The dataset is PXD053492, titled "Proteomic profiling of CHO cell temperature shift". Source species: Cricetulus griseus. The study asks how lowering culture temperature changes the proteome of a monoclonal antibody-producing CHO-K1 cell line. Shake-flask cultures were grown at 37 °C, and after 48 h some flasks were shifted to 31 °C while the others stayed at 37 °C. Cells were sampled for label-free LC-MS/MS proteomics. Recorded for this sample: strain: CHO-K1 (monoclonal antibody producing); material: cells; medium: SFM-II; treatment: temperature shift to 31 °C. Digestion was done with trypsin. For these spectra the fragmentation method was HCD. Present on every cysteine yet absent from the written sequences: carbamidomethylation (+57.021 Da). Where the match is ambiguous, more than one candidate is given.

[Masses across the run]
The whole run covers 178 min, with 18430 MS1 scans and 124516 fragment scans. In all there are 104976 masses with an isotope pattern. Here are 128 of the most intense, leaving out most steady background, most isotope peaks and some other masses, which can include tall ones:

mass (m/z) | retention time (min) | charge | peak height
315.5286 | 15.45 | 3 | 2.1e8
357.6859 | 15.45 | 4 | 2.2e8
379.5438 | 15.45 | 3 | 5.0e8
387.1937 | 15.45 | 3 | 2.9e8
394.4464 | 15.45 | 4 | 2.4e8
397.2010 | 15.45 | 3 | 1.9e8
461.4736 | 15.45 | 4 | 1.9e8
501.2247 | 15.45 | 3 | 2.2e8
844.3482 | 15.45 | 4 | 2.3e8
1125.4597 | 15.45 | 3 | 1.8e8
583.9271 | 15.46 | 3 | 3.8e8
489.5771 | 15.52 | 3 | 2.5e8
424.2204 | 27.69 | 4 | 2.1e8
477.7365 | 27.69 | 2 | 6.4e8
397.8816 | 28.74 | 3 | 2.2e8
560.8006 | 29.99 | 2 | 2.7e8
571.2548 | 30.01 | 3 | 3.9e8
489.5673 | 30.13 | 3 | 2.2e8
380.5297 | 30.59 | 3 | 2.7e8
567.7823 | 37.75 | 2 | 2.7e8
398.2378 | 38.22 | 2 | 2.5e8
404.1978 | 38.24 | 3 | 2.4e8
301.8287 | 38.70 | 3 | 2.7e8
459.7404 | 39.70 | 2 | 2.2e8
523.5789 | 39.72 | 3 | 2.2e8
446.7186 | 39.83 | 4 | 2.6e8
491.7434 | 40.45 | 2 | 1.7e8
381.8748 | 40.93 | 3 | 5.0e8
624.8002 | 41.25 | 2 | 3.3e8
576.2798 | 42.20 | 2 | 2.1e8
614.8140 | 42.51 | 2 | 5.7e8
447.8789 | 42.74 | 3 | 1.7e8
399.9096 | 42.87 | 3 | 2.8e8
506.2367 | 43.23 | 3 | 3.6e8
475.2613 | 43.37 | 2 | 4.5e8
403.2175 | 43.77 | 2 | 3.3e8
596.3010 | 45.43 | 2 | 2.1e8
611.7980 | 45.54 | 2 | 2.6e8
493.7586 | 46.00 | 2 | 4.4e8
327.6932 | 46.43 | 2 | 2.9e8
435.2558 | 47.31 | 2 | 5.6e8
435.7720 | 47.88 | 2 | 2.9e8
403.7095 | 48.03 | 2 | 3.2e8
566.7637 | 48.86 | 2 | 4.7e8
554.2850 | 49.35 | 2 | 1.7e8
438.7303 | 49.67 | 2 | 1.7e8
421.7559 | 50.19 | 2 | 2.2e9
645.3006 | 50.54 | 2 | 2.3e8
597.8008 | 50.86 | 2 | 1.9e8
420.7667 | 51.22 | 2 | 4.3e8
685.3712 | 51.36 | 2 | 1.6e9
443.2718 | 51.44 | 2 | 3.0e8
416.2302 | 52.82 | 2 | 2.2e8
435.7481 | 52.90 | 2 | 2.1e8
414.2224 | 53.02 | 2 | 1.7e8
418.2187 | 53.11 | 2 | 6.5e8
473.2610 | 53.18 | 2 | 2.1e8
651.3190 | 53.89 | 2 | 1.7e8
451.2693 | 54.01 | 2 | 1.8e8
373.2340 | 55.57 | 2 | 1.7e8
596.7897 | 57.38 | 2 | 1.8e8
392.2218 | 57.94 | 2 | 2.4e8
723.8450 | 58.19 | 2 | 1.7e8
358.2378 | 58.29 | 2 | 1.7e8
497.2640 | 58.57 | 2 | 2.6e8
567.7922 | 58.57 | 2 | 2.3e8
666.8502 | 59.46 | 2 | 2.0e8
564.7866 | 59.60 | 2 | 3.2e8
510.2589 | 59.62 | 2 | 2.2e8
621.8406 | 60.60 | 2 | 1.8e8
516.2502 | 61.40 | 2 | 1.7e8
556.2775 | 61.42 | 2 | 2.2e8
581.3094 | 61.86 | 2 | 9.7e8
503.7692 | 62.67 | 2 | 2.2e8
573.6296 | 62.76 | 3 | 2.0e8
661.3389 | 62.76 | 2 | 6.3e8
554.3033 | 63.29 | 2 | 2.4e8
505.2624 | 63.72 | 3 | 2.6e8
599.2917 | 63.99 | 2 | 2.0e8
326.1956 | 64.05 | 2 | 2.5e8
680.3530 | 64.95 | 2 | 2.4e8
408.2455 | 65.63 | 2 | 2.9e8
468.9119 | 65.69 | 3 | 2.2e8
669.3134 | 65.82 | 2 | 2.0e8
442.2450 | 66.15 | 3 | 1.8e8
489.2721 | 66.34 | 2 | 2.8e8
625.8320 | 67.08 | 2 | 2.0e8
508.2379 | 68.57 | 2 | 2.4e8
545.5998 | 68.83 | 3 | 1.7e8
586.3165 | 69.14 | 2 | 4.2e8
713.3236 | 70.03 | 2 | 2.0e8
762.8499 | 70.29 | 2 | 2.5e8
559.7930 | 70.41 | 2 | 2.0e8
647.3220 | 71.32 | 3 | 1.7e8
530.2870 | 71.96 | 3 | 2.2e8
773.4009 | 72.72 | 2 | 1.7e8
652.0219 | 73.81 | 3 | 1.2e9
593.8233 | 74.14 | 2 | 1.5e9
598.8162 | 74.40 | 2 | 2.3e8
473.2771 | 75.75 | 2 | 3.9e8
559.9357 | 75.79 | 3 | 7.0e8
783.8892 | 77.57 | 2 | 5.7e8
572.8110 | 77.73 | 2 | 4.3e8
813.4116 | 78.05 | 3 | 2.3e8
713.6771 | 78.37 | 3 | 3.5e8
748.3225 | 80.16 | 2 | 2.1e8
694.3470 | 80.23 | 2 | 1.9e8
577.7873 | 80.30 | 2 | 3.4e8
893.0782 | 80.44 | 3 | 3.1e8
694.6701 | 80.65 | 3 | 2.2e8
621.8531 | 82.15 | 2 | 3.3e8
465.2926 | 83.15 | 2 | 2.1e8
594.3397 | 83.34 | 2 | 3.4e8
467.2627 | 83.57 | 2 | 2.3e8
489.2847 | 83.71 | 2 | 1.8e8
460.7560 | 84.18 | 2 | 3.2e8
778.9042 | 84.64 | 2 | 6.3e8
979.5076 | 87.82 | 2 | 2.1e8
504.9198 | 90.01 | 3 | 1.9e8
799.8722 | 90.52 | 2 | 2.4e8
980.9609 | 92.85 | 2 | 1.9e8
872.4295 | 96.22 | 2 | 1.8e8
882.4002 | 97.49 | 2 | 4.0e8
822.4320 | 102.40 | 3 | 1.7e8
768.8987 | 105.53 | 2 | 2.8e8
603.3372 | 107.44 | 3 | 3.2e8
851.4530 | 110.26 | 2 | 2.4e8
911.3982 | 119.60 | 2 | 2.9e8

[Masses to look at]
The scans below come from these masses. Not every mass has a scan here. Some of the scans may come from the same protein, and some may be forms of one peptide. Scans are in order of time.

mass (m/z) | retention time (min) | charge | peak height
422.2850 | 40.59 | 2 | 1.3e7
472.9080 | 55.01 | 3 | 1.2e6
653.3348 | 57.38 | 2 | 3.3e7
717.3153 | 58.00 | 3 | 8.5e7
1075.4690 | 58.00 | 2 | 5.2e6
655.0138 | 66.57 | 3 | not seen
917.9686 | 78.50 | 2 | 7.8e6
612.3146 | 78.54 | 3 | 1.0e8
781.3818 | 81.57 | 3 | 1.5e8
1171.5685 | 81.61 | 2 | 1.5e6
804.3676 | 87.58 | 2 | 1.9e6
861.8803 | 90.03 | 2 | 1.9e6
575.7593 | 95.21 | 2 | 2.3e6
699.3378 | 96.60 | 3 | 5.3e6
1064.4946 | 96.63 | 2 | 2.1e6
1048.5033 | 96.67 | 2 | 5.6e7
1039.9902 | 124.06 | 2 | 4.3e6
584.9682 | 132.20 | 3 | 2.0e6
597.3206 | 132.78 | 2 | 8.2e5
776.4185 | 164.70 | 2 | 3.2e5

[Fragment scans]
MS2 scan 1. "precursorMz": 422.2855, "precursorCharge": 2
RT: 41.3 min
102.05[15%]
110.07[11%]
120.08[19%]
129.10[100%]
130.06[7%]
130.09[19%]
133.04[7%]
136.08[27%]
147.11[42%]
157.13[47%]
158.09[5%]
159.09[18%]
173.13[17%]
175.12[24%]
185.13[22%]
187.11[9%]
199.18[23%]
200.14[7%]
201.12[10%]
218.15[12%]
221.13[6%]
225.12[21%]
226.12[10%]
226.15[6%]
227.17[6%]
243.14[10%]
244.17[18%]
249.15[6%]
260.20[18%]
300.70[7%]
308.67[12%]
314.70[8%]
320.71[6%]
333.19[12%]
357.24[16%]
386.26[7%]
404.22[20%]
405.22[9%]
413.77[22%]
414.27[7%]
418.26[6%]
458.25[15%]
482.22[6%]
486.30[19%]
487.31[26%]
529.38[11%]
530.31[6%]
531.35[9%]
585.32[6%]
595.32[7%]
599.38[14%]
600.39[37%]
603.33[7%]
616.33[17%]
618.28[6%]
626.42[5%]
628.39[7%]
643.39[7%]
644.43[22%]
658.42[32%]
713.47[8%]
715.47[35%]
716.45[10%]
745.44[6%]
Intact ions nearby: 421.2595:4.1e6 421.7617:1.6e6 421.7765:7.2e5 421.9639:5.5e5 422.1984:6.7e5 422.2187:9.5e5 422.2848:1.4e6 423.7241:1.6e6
Likeliest peptide: KALLSLAK
ID confidence: 99%
Source protein: Annexin (Anxa1, G3I5L3)
What each peak is: 129.10 y1-18, 130.09 y1-17, 147.11 y1, 200.14 b2, 201.12 y2-17, 218.15 y2, 413.77 prec-17(2+), 418.26 y4, 531.35 y5, 626.42 b6, 644.43 y6, 715.47 y7

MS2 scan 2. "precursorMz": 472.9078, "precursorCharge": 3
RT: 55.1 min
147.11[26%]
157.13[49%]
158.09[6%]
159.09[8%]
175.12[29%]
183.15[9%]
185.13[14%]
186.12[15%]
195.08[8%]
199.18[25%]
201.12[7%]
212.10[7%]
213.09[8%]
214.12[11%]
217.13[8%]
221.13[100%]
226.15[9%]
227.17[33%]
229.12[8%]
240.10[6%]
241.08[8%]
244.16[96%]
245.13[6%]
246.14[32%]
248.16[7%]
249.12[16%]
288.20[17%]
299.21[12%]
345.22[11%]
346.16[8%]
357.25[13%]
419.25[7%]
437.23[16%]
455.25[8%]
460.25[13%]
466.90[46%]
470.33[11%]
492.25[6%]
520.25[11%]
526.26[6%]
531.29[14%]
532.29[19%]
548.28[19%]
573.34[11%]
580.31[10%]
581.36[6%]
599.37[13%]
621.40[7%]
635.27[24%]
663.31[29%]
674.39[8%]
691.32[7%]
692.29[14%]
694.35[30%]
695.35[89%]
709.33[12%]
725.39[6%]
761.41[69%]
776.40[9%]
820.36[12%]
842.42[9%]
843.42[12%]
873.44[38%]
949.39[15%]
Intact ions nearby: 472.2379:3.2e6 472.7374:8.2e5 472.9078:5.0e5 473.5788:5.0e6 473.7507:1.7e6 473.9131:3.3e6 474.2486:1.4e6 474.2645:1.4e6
Likeliest peptide: QETGKPLDEMLR
ID confidence: 99%
Source protein: Annexin (Anxa1, G3I5L3)
What each peak is: 158.09 y1-17, 175.12 y1, 240.10 b2-18, 241.08 b2-17, 288.20 y2, 419.25 y3, 437.23 y7(2+), 466.90 prec-18(3+), 526.26 b5-18, 548.28 y4, 580.31 y10(2+), 663.31 y5, 776.40 y6, 873.44 y7

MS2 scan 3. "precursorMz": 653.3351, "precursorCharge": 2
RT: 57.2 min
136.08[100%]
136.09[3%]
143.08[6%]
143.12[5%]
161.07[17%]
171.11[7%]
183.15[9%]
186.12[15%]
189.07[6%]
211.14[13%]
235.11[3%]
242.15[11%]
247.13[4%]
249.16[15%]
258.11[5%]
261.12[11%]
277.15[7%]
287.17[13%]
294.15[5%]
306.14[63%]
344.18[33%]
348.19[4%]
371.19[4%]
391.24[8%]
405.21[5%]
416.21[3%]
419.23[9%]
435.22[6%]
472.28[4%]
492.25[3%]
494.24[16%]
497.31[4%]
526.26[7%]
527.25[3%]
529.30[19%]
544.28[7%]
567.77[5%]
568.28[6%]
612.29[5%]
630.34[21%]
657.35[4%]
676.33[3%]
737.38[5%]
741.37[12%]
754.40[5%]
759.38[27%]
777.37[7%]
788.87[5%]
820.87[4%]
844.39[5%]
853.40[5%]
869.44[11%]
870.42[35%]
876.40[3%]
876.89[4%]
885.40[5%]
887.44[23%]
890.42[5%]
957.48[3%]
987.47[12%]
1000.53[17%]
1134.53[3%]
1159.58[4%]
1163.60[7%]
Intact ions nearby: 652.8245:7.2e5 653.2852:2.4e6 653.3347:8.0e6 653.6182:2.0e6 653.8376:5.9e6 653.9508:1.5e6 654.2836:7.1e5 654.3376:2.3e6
Likeliest peptide: AAYLQETGKPLD
ID confidence: 99%
Source protein: Annexin (Anxa1, G3I5L3)
What each peak is: 136.08 Y immonium, 143.08 b2, 183.15 PL-28 internal, 186.12 GK internal, 211.14 PL internal, 242.15 LQ internal, 247.13 y2, 249.16 YL-28 internal, 258.11 QE internal, 277.15 YL internal, 287.17 TGK internal, 306.14 b3, 344.18 y3, 348.19 AYL internal, 371.19 y7-18(2+), 391.24 a4, 405.21 YLQ internal, 416.21 ETGK internal, 419.23 b4, 435.22 y8-18(2+), 472.28 y4, 492.25 y9-17(2+), 529.30 y5, 630.34 y6, 676.33 b6, 741.37 y7-18, 759.38 y7, 777.37 b7, 869.44 y8-18, 870.42 y8-17, 887.44 y8, 1000.53 y9, 1163.60 y10

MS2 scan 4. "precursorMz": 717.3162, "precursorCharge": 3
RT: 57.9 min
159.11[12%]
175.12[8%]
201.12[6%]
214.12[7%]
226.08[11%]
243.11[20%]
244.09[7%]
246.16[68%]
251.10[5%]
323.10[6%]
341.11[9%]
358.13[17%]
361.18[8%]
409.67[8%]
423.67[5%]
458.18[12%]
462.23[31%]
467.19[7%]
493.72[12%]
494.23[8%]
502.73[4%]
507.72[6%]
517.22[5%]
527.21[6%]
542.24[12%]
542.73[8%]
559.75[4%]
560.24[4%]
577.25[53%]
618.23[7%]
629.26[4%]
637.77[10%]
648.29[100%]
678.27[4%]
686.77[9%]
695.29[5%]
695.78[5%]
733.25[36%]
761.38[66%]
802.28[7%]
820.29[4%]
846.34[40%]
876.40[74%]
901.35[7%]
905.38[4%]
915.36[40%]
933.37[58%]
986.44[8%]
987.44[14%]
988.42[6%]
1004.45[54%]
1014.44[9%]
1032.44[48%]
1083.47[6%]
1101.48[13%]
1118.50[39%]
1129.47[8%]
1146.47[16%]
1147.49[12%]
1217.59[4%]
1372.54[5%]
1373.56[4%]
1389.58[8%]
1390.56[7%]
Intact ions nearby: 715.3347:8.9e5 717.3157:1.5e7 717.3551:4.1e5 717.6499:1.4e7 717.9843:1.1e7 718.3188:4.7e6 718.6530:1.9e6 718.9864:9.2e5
Likeliest peptide: GDRCEDLSVNQDLADTDAR
ID confidence: 99%
Source protein: Annexin (Anxa1, G3I5L3)
What each peak is: 175.12 y1, 201.12 LS internal, 214.12 VN internal, 243.11 NQ internal, 244.09 QD internal, 246.16 y2, 358.13 b6-18(2+), 361.18 y3, 423.67 b7(2+), 458.18 b8-18(2+), 462.23 y4, 467.19 b8(2+), 493.72 y9-18(2+), 494.23 y9-17(2+), 502.73 y9(2+), 507.72 b9-18(2+), 559.75 y10(2+), 577.25 y5, 618.23 b5, 629.26 b11-17(2+), 637.77 b11(2+), 648.29 y6, 686.77 b12-17(2+), 695.29 b12(2+), 695.78 b12(2+) iso1, 733.25 b6, 761.38 y7, 846.34 b7, 876.40 y8, 905.38 a8, 915.36 b8-18, 933.37 b8, 986.44 y9-18, 987.44 y9-17, 988.42 b18(2+), 1004.45 y9, 1014.44 b9-18, 1032.44 b9, 1101.48 y10-17, 1118.50 y10, 1129.47 b10-17, 1146.47 b10, 1217.59 y11, 1372.54 b12-17, 1389.58 b12

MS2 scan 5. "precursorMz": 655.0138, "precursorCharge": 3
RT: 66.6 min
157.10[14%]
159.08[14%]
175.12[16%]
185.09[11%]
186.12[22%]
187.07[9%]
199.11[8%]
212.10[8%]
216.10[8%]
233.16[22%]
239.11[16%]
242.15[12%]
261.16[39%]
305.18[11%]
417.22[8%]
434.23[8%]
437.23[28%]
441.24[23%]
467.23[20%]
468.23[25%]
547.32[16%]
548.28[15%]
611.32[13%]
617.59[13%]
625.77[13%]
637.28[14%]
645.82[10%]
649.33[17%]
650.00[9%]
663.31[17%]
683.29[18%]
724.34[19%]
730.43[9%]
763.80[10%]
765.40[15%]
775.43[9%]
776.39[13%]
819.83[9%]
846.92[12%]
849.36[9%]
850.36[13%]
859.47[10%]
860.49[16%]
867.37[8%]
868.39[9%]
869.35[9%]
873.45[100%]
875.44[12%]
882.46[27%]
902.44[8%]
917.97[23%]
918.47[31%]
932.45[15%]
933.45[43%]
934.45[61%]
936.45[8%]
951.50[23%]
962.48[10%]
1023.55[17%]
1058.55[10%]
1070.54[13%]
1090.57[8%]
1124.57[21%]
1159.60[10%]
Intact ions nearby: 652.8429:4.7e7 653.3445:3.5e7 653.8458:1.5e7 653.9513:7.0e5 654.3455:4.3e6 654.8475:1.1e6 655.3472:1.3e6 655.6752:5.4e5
Against scan 2, the neutral mass is about 546.32 Da heavier. Recurring here: scan 2's y1, y4, y5, y6, y7 and y7(2+).
Likeliest peptide: KAAYLQETGKPLDEMLR
ID confidence: 99%
Source protein: Annexin (Anxa1, G3I5L3)
What each peak is: 175.12 y1, 417.22 b4-17, 434.23 b4, 437.23 y7(2+), 547.32 b5, 548.28 y4, 649.33 prec-17(3+), 663.31 y5, 765.40 y13(2+), 776.39 y6, 846.92 y14(2+), 873.45 y7, 882.46 y15(2+), 917.97 y16(2+), 918.47 y16(2+) iso1, 962.48 b9, 1058.55 y9, 1090.57 b10, 1159.60 y10

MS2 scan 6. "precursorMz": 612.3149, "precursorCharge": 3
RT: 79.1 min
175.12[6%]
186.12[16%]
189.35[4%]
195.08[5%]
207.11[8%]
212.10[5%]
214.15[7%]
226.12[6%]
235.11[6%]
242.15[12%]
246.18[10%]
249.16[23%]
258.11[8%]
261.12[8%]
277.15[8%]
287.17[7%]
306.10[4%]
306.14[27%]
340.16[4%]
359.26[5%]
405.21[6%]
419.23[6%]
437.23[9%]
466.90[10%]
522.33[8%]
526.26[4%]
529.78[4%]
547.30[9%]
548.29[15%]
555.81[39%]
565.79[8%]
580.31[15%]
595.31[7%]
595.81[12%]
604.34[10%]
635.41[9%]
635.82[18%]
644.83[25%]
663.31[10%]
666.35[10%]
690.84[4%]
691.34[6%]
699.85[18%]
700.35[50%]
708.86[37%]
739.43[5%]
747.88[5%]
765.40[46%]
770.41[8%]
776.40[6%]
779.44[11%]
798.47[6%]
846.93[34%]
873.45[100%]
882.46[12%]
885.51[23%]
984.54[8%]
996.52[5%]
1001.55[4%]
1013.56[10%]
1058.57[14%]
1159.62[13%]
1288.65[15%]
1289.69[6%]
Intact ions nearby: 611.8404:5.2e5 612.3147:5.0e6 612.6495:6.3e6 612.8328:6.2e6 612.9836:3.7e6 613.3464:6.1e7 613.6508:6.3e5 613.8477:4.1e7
Relative to scan 5, this peptide measures about 128.10 Da lighter. The peaks in common include scan 5's y6, y7, y7(2+), y9, y10, y13(2+), y14(2+) and y15(2+). Moved by the same mass: scan 5's b4 to 306.14 (b3 here), b5 to 419.23 (b4 here).
Likeliest peptide: AAYLQETGKPLDEMLR
ID confidence: 99%
Source protein: Annexin (Anxa1, G3I5L3)
What each peak is: 175.12 y1, 186.12 GK internal, 207.11 AY-28 internal, 214.15 LQ-28 internal, 235.11 AY internal, 242.15 LQ internal, 249.16 YL-28 internal, 258.11 QE internal, 277.15 YL internal, 287.17 TGK internal, 306.14 b3, 405.21 YLQ internal, 419.23 b4, 437.23 y7(2+), 529.78 y9(2+), 548.29 y4, 580.31 y10(2+), 635.82 b12-17(2+), 644.83 y11(2+), 663.31 y5, 699.85 b13-18(2+), 700.35 b13-17(2+), 708.86 b13(2+), 765.40 y13(2+), 776.40 y6, 846.93 y14(2+), 873.45 y7, 882.46 y15(2+), 1001.55 y8, 1058.57 y9, 1159.62 y10, 1288.65 y11

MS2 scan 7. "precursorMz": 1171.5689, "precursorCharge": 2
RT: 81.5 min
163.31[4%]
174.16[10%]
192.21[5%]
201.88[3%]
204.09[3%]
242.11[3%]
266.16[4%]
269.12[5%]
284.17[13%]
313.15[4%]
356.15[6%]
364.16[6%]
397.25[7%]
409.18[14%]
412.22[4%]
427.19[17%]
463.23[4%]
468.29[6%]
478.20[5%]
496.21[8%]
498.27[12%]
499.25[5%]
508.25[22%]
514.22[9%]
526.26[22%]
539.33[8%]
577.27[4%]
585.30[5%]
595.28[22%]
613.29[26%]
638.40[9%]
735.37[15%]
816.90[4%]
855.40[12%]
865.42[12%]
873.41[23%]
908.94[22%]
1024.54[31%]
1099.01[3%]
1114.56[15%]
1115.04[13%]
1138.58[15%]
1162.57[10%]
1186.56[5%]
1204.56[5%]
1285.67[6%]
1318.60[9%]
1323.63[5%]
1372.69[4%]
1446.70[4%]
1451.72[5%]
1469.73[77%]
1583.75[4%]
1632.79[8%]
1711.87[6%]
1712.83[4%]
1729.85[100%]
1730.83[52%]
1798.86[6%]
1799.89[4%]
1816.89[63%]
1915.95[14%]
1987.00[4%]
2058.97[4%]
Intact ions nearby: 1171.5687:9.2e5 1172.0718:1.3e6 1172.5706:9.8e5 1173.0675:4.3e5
Likeliest peptide: GGPGSAVSPYPSFNPSSDVAALHK
ID confidence: 99%
Source protein: Annexin (Anxa1, G3I5L3)
What each peak is: 242.11 PGS internal, 266.16 y2-18, 269.12 b4, 284.17 y2, 313.15 PGSA internal, 356.15 b5, 397.25 y3, 409.18 b6-18, 412.22 PGSAV internal, 427.19 b6, 468.29 y4, 498.27 a7, 499.25 PGSAVS internal, 508.25 b7-18, 526.26 b7, 539.33 y5, 585.30 a8, 595.28 b8-18, 613.29 b8, 638.40 y6, 735.37 y14(2+), 816.90 y15(2+), 855.40 b10-18, 865.42 y16(2+), 873.41 b10, 908.94 y17(2+), 1024.54 y10, 1114.56 y22(2+), 1138.58 y11, 1162.57 prec-18(2+), 1186.56 b13-18, 1204.56 b13, 1285.67 y12, 1318.60 b14, 1372.69 y13, 1451.72 y14-18, 1469.73 y14, 1632.79 y15, 1712.83 y16-17, 1729.85 y16, 1798.86 y17-18, 1816.89 y17, 1915.95 y18, 1987.00 y19, 2058.97 b22

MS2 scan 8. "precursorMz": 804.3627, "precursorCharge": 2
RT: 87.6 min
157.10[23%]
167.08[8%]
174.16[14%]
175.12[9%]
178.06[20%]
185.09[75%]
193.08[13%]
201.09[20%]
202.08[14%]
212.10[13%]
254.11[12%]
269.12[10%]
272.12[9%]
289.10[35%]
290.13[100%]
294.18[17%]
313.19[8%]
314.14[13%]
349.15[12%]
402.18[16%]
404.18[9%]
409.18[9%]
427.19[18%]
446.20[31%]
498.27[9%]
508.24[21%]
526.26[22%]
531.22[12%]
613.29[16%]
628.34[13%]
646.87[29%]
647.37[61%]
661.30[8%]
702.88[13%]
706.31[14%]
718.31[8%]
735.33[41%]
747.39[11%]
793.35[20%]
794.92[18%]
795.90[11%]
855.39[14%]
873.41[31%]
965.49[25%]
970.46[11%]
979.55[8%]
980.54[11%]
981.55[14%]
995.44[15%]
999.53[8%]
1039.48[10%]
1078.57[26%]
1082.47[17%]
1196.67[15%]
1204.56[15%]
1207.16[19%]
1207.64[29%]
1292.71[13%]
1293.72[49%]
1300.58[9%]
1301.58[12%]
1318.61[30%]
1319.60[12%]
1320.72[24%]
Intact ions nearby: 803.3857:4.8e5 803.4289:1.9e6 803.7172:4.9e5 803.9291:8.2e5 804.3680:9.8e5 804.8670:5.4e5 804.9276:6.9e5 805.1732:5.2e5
Against scan 7, the neutral mass is about 734.41 Da lighter. The peaks in common include scan 7's b4, b6, b7, b8, b10, b13 and b14. Moved by the same mass: scan 7's y10 to 290.13 (y3 here), y11 to 404.18 (y4 here), y14 to 735.33 (y7 here), y16 to 995.44 (y9 here), y17 to 1082.47 (y10 here).
Likeliest peptide: GGPGSAVSPYPSFNPSS
ID confidence: 99%
Source protein: Annexin (Anxa1, G3I5L3)
What each peak is: 193.08 y2, 212.10 b3, 269.12 b4, 272.12 y3-18, 290.13 y3, 349.15 SFN internal, 404.18 y4, 409.18 b6-18, 427.19 b6, 446.20 PSFN internal, 498.27 a7, 526.26 b7, 613.29 b8, 706.31 PYPSFN internal, 718.31 y7-17, 735.33 y7, 855.39 b10-18, 873.41 b10, 970.46 b11, 995.44 y9, 1039.48 b12-18, 1082.47 y10, 1204.56 b13, 1300.58 b14-18, 1301.58 b14-17, 1318.61 b14

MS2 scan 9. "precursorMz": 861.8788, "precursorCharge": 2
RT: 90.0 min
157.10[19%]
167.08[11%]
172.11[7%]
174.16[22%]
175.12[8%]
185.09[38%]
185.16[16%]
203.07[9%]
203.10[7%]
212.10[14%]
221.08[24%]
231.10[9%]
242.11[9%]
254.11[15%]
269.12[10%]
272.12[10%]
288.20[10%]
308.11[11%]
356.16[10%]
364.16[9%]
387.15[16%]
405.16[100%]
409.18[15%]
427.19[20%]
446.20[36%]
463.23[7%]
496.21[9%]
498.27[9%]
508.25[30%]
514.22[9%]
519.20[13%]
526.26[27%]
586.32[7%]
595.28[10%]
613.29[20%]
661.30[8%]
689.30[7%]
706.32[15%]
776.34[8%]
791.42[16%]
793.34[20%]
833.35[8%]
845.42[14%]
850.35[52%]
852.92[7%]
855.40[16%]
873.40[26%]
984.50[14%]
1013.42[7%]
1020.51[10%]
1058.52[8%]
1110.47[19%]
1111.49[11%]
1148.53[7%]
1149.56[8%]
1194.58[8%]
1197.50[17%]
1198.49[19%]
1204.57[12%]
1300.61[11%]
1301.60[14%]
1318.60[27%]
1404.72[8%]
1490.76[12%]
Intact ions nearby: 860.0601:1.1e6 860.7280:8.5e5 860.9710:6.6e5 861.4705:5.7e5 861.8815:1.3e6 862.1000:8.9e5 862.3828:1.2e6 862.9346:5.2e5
Compared with scan 8, the neutral mass is about 115.03 Da heavier. The peaks in common include scan 8's b3, b4, b6, b7, b8, b10, b13 and b14. Moved by the same mass: scan 8's y2 to 308.11 (y3 here), y3 to 405.16 (y4 here), y4 to 519.20 (y5 here), y7 to 850.35 (y8 here), y9 to 1110.47 (y10 here).
Likeliest peptide: GGPGSAVSPYPSFNPSSD
ID confidence: 99%
Source protein: Annexin (Anxa1, G3I5L3)
What each peak is: 157.10 SP-28 internal, 167.08 SP-18 internal, 185.09 SP internal, 203.07 y2-18, 212.10 b3, 221.08 y2, 242.11 PGS internal, 254.11 PSS-18 internal, 269.12 b4, 272.12 PSS internal, 308.11 y3, 356.16 b5, 387.15 y4-18, 405.16 y4, 409.18 b6-18, 427.19 b6, 446.20 PSFN internal, 498.27 a7, 508.25 b7-18, 519.20 y5, 526.26 b7, 595.28 b8-18, 613.29 b8, 706.32 PYPSFN internal, 850.35 y8, 855.40 b10-18, 873.40 b10, 1013.42 y9, 1110.47 y10, 1197.50 y11, 1198.49 y11 iso1, 1204.57 b13, 1318.60 b14

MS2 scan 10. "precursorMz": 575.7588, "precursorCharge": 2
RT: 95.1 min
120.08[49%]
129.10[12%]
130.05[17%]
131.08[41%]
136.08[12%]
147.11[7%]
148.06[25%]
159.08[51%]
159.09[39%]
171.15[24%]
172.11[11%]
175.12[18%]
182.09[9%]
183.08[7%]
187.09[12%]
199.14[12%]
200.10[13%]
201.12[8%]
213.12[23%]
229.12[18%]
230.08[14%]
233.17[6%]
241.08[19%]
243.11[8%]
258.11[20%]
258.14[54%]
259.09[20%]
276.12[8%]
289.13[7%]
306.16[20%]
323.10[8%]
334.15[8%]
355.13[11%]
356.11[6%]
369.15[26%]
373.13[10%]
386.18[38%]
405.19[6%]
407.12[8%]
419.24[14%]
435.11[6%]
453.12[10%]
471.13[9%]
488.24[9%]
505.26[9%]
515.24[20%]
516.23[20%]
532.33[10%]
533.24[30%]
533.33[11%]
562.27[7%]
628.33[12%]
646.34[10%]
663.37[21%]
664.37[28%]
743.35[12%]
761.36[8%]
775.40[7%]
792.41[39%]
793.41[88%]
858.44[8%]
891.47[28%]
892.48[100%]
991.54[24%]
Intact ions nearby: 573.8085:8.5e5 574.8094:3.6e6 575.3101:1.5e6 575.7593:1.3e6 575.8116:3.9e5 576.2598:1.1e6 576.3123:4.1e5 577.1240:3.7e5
Likeliest peptide: QAWFIDNQE
ID confidence: 99%
Source protein: Annexin (Anxa1, G3I5L3)
What each peak is: 120.08 F immonium, 130.05 y1-18, 148.06 y1, 159.09 W immonium, 172.11 a2, 182.09 b2-18, 183.08 b2-17, 200.10 b2, 258.11 y2-18, 259.09 y2-17, 276.12 y2, 369.15 b3-17, 373.13 y3-17, 386.18 b3, 405.19 AWF internal, 515.24 b4-18, 516.23 b4-17, 533.24 b4, 562.27 WFID internal, 628.33 b5-18, 646.34 b5, 743.35 b6-18, 761.36 b6

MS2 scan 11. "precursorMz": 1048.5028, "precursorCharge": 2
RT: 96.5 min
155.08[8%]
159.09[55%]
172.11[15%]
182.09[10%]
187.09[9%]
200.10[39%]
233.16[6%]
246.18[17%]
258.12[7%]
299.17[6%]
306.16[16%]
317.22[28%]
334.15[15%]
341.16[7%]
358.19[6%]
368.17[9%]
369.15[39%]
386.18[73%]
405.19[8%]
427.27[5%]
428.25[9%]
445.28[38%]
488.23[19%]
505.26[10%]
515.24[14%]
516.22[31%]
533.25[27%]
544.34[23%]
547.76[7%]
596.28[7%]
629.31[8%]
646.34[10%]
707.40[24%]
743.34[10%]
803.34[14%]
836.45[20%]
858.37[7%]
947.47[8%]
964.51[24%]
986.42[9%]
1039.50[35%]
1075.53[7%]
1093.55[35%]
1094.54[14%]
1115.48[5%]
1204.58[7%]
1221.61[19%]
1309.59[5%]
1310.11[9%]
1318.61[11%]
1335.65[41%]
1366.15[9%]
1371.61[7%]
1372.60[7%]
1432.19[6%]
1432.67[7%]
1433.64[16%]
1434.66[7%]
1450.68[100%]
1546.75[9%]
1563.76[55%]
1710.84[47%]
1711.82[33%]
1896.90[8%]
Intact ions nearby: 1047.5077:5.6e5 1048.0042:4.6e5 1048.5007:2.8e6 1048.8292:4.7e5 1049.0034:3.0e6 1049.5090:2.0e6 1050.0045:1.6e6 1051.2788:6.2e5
Relative to scan 10, this peptide measures about 945.49 Da heavier. Shared peaks include scan 10's b2, b3, b4 and b5. Shifted by that mass: scan 10's y1 to 1093.55 (y9 here), y2 to 1221.61 (y10 here).
Likeliest peptide: QAWFIDNQEQEYVQAVK
ID confidence: 99%
Source protein: Annexin (Anxa1, G3I5L3)
What each peak is: 159.09 W immonium, 172.11 a2, 182.09 b2-18, 200.10 b2, 246.18 y2, 258.12 AW internal, 299.17 VQA internal, 306.16 WF-28 internal, 317.22 y3, 334.15 WF internal, 358.19 a3, 368.17 b3-18, 369.15 b3-17, 386.18 b3, 405.19 AWF internal, 427.27 y4-18, 428.25 y4-17, 445.28 y4, 505.26 a4, 515.24 b4-18, 516.22 b4-17, 533.25 b4, 544.34 y5, 629.31 b5-17, 646.34 b5, 707.40 y6, 743.34 b6-18, 836.45 y7, 858.37 b7-17, 947.47 y8-17, 964.51 y8, 986.42 b8-17, 1039.50 prec-18(2+), 1075.53 y9-18, 1093.55 y9, 1115.48 b9-17, 1204.58 y10-17, 1221.61 y10, 1318.61 y11-17, 1335.65 y11, 1432.67 y12-18, 1450.68 y12, 1563.76 y13, 1710.84 y14, 1896.90 y15

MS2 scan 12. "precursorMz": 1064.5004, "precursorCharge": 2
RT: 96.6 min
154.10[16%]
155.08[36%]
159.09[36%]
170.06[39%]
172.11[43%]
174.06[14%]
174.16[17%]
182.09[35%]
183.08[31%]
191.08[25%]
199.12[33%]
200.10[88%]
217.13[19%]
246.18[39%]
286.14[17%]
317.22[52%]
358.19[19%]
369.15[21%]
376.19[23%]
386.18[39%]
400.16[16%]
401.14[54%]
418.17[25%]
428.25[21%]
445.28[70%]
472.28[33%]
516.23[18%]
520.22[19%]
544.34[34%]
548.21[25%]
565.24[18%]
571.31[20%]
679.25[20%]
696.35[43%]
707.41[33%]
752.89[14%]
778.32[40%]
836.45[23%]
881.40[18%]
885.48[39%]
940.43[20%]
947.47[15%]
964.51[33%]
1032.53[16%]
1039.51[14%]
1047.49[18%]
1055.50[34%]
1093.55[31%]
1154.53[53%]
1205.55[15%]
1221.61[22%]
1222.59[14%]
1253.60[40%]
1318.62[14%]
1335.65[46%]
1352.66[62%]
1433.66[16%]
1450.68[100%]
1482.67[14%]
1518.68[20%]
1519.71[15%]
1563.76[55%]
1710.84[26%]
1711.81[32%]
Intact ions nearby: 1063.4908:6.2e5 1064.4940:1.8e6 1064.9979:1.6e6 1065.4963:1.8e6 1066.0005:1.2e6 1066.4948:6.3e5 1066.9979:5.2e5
Against scan 11, this peptide measures about 32.00 Da heavier. The peaks in common include scan 11's y7, y8, y9, y10, y11, y12, y13 and y14. Moved by the same mass: that scan's b3 to 418.17, b4 to 565.24.
Likeliest peptide: QAW(+31.99)FIDNQEQEYVQAVK
ID confidence: 90%
Source protein: Annexin (Anxa1, G3I5L3)
What each peak is: 159.09 W immonium, 172.11 a2, 182.09 b2-18, 183.08 b2-17, 200.10 b2, 246.18 y2, 317.22 y3, 400.16 b3-18, 401.14 b3-17, 418.17 b3, 428.25 y4-17, 445.28 y4, 544.34 y5, 548.21 b4-17, 565.24 b4, 707.41 y6, 836.45 y7, 964.51 y8, 1055.50 prec-18(2+), 1093.55 y9, 1221.61 y10, 1318.62 y11-17, 1335.65 y11, 1433.66 y12-17, 1450.68 y12, 1563.76 y13, 1710.84 y14

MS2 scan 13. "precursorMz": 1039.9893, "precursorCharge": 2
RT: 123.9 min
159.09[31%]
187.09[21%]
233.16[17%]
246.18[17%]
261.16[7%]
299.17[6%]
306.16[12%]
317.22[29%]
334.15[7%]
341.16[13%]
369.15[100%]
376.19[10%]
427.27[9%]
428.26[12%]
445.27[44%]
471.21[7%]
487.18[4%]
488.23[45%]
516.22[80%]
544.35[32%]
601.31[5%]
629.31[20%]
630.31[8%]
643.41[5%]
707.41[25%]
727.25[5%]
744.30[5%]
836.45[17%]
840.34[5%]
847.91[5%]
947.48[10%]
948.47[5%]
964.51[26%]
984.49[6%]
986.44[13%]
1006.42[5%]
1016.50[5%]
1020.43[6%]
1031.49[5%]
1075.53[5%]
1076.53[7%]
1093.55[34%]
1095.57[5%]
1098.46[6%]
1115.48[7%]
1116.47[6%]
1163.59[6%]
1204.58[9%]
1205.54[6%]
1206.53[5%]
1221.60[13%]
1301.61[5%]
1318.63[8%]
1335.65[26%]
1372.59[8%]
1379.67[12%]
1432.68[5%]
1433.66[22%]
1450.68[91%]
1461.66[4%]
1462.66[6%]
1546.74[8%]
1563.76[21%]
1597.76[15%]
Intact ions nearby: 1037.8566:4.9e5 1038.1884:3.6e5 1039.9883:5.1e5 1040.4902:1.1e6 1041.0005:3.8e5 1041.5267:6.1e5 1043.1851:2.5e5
Against scan 11, the neutral mass is about 17.03 Da lighter. The peaks in common include scan 11's y6, y7, y8, y9, y10, y11, y12 and y13. Moved by the same mass: scan 11's b3 to 369.15, b4 to 516.22, b5 to 629.31.
Likeliest peptide: (-17.03)-QAWFIDNQEQEYVQAVK
ID confidence: 99%
Source protein: Annexin (Anxa1, G3I5L3)
What each peak is: 159.09 W immonium, 233.16 FI-28 internal, 246.18 y2, 261.16 FI internal, 299.17 VQA internal, 306.16 WF-28 internal, 317.22 y3, 334.15 WF internal, 341.16 a3, 369.15 b3, 376.19 FID internal, 427.27 y4-18, 428.26 y4-17, 445.27 y4, 488.23 a4, 516.22 b4, 544.35 y5, 629.31 b5, 707.41 y6, 836.45 y7, 947.48 y8-17, 964.51 y8, 984.49 y16(2+), 986.44 b8, 1031.49 prec-17(2+), 1075.53 y9-18, 1076.53 y9-17, 1093.55 y9, 1098.46 b9-17, 1115.48 b9, 1204.58 y10-17, 1221.60 y10, 1318.63 y11-17, 1335.65 y11, 1372.59 b11, 1432.68 y12-18, 1433.66 y12-17, 1450.68 y12, 1546.74 y13-17, 1563.76 y13

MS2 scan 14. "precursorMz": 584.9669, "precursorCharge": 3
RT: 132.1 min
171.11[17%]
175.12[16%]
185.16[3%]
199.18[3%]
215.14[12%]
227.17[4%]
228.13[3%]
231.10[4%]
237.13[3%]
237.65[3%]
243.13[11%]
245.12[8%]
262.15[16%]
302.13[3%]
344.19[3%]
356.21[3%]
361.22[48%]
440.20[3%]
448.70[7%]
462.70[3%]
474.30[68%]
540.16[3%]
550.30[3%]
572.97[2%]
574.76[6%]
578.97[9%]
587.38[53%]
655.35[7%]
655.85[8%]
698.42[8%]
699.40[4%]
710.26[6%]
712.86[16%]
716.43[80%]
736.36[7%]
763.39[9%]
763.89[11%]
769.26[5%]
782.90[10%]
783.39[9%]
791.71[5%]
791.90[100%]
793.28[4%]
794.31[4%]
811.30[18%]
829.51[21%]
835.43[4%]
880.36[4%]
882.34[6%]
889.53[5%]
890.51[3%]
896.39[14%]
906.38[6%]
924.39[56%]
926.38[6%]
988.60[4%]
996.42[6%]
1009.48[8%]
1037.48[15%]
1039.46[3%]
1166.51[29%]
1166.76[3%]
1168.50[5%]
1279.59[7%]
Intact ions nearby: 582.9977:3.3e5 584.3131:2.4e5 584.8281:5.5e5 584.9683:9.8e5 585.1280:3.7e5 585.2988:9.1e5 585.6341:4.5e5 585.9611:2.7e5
Likeliest peptide: GLGTDEDTLIEILVSR with a sodium ion in place of a proton (+21.982 Da) (unlocalised)
ID confidence: 90%
Source protein: Annexin (Anxa1, G3I5L3)
What each peak is: 171.11 b2, 175.12 y1, 199.18 LI-28 internal, 215.14 TL internal, 227.17 LI internal, 228.13 b3, 237.65 y4(2+), 243.13 IE internal, 245.12 y2-17, 262.15 y2, 344.19 y3-17, 356.21 LIE internal, 361.22 y3, 474.30 y4, 578.97 prec-18(3+), 587.38 y5, 655.35 y11(2+), 655.85 y11(2+) iso1, 698.42 y6-18, 699.40 y6-17, 710.26 b7, 712.86 y12(2+), 716.43 y6, 763.39 y13(2+), 763.89 y13(2+) iso1, 782.90 y14-18(2+), 783.39 y14-17(2+), 791.90 y14(2+), 811.30 b8, 829.51 y7, 896.39 a9, 906.38 b9-18, 924.39 b9, 1009.48 a10, 1037.48 b10, 1166.51 b11, 1279.59 b12

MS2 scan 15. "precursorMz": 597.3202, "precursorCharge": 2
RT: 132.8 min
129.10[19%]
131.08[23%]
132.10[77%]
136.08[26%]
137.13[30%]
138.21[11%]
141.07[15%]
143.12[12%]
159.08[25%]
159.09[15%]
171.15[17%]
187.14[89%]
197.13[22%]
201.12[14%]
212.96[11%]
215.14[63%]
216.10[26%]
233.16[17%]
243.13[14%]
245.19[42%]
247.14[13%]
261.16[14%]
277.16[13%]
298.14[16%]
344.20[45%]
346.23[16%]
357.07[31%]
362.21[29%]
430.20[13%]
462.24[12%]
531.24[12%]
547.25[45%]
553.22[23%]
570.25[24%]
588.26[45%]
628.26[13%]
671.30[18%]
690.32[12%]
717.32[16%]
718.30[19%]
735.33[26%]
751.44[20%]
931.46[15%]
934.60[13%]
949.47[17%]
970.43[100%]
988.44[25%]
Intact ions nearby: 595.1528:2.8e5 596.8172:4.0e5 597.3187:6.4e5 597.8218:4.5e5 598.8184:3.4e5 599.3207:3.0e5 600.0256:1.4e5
Likeliest peptide: GTDTNVFITIL
ID confidence: 99%
Source protein: Annexin (Anxa1, G3I5L3)
What each peak is: 131.08 a2, 132.10 y1, 141.07 b2-18, 159.08 b2, 245.19 y2, 344.20 FIT-18 internal, 346.23 y3, 362.21 FIT internal, 462.24 TNVF internal, 570.25 b6-18, 588.26 b6, 717.32 b7-18, 718.30 b7-17, 735.33 b7, 931.46 b9-18, 949.47 b9

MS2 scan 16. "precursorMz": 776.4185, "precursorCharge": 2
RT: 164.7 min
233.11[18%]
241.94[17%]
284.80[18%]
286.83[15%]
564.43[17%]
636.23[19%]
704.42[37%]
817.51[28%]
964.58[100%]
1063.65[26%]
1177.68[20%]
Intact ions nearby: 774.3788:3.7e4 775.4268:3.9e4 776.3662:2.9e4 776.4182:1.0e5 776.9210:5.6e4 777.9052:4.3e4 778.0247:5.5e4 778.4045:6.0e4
Likeliest peptide: GTDTNVFITILTTR
ID confidence: 90%
Source protein: Annexin (Anxa1, G3I5L3)
What each peak is: 704.42 y6, 817.51 y7, 964.58 y8, 1063.65 y9, 1177.68 y10

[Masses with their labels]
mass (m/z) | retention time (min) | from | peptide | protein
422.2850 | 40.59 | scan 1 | KALLSLAK | Anxa1
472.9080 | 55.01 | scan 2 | QETGKPLDEMLR | Anxa1
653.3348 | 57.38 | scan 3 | AAYLQETGKPLD | Anxa1
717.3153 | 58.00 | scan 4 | GDRCEDLSVNQDLADTDAR | Anxa1
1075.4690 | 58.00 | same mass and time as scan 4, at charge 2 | GDRCEDLSVNQDLADTDAR | Anxa1
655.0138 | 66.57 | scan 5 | KAAYLQETGKPLDEMLR | Anxa1
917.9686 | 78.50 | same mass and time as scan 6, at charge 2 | AAYLQETGKPLDEMLR | Anxa1
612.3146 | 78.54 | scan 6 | AAYLQETGKPLDEMLR | Anxa1
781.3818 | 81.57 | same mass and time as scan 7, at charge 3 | GGPGSAVSPYPSFNPSSDVAALHK | Anxa1
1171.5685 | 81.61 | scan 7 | GGPGSAVSPYPSFNPSSDVAALHK | Anxa1
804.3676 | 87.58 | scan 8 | GGPGSAVSPYPSFNPSS | Anxa1
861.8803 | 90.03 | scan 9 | GGPGSAVSPYPSFNPSSD | Anxa1
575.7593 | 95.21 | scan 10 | QAWFIDNQE | Anxa1
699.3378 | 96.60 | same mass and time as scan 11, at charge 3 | QAWFIDNQEQEYVQAVK | Anxa1
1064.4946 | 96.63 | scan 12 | QAW(+31.99)FIDNQEQEYVQAVK | Anxa1
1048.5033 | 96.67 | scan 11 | QAWFIDNQEQEYVQAVK | Anxa1
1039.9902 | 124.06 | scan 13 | (-17.03)-QAWFIDNQEQEYVQAVK | Anxa1
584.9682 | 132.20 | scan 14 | GLGTDEDTLIEILVSR, carrying a sodium ion in place of a proton (+21.982 Da) at an undetermined site | Anxa1
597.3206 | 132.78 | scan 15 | GTDTNVFITIL | Anxa1
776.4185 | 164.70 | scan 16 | GTDTNVFITILTTR | Anxa1

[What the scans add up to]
- Scans 1, 2, 3, 4, 5, 6, 7, 8, 9, 10, 11, 12, 13, 14, 15 and 16: 14 peptides of Annexin (Anxa1, G3I5L3). These scans cover residues 10-26, 30-53, 81-97, 129-144, 178-204 and 215-228 of its 346 residues.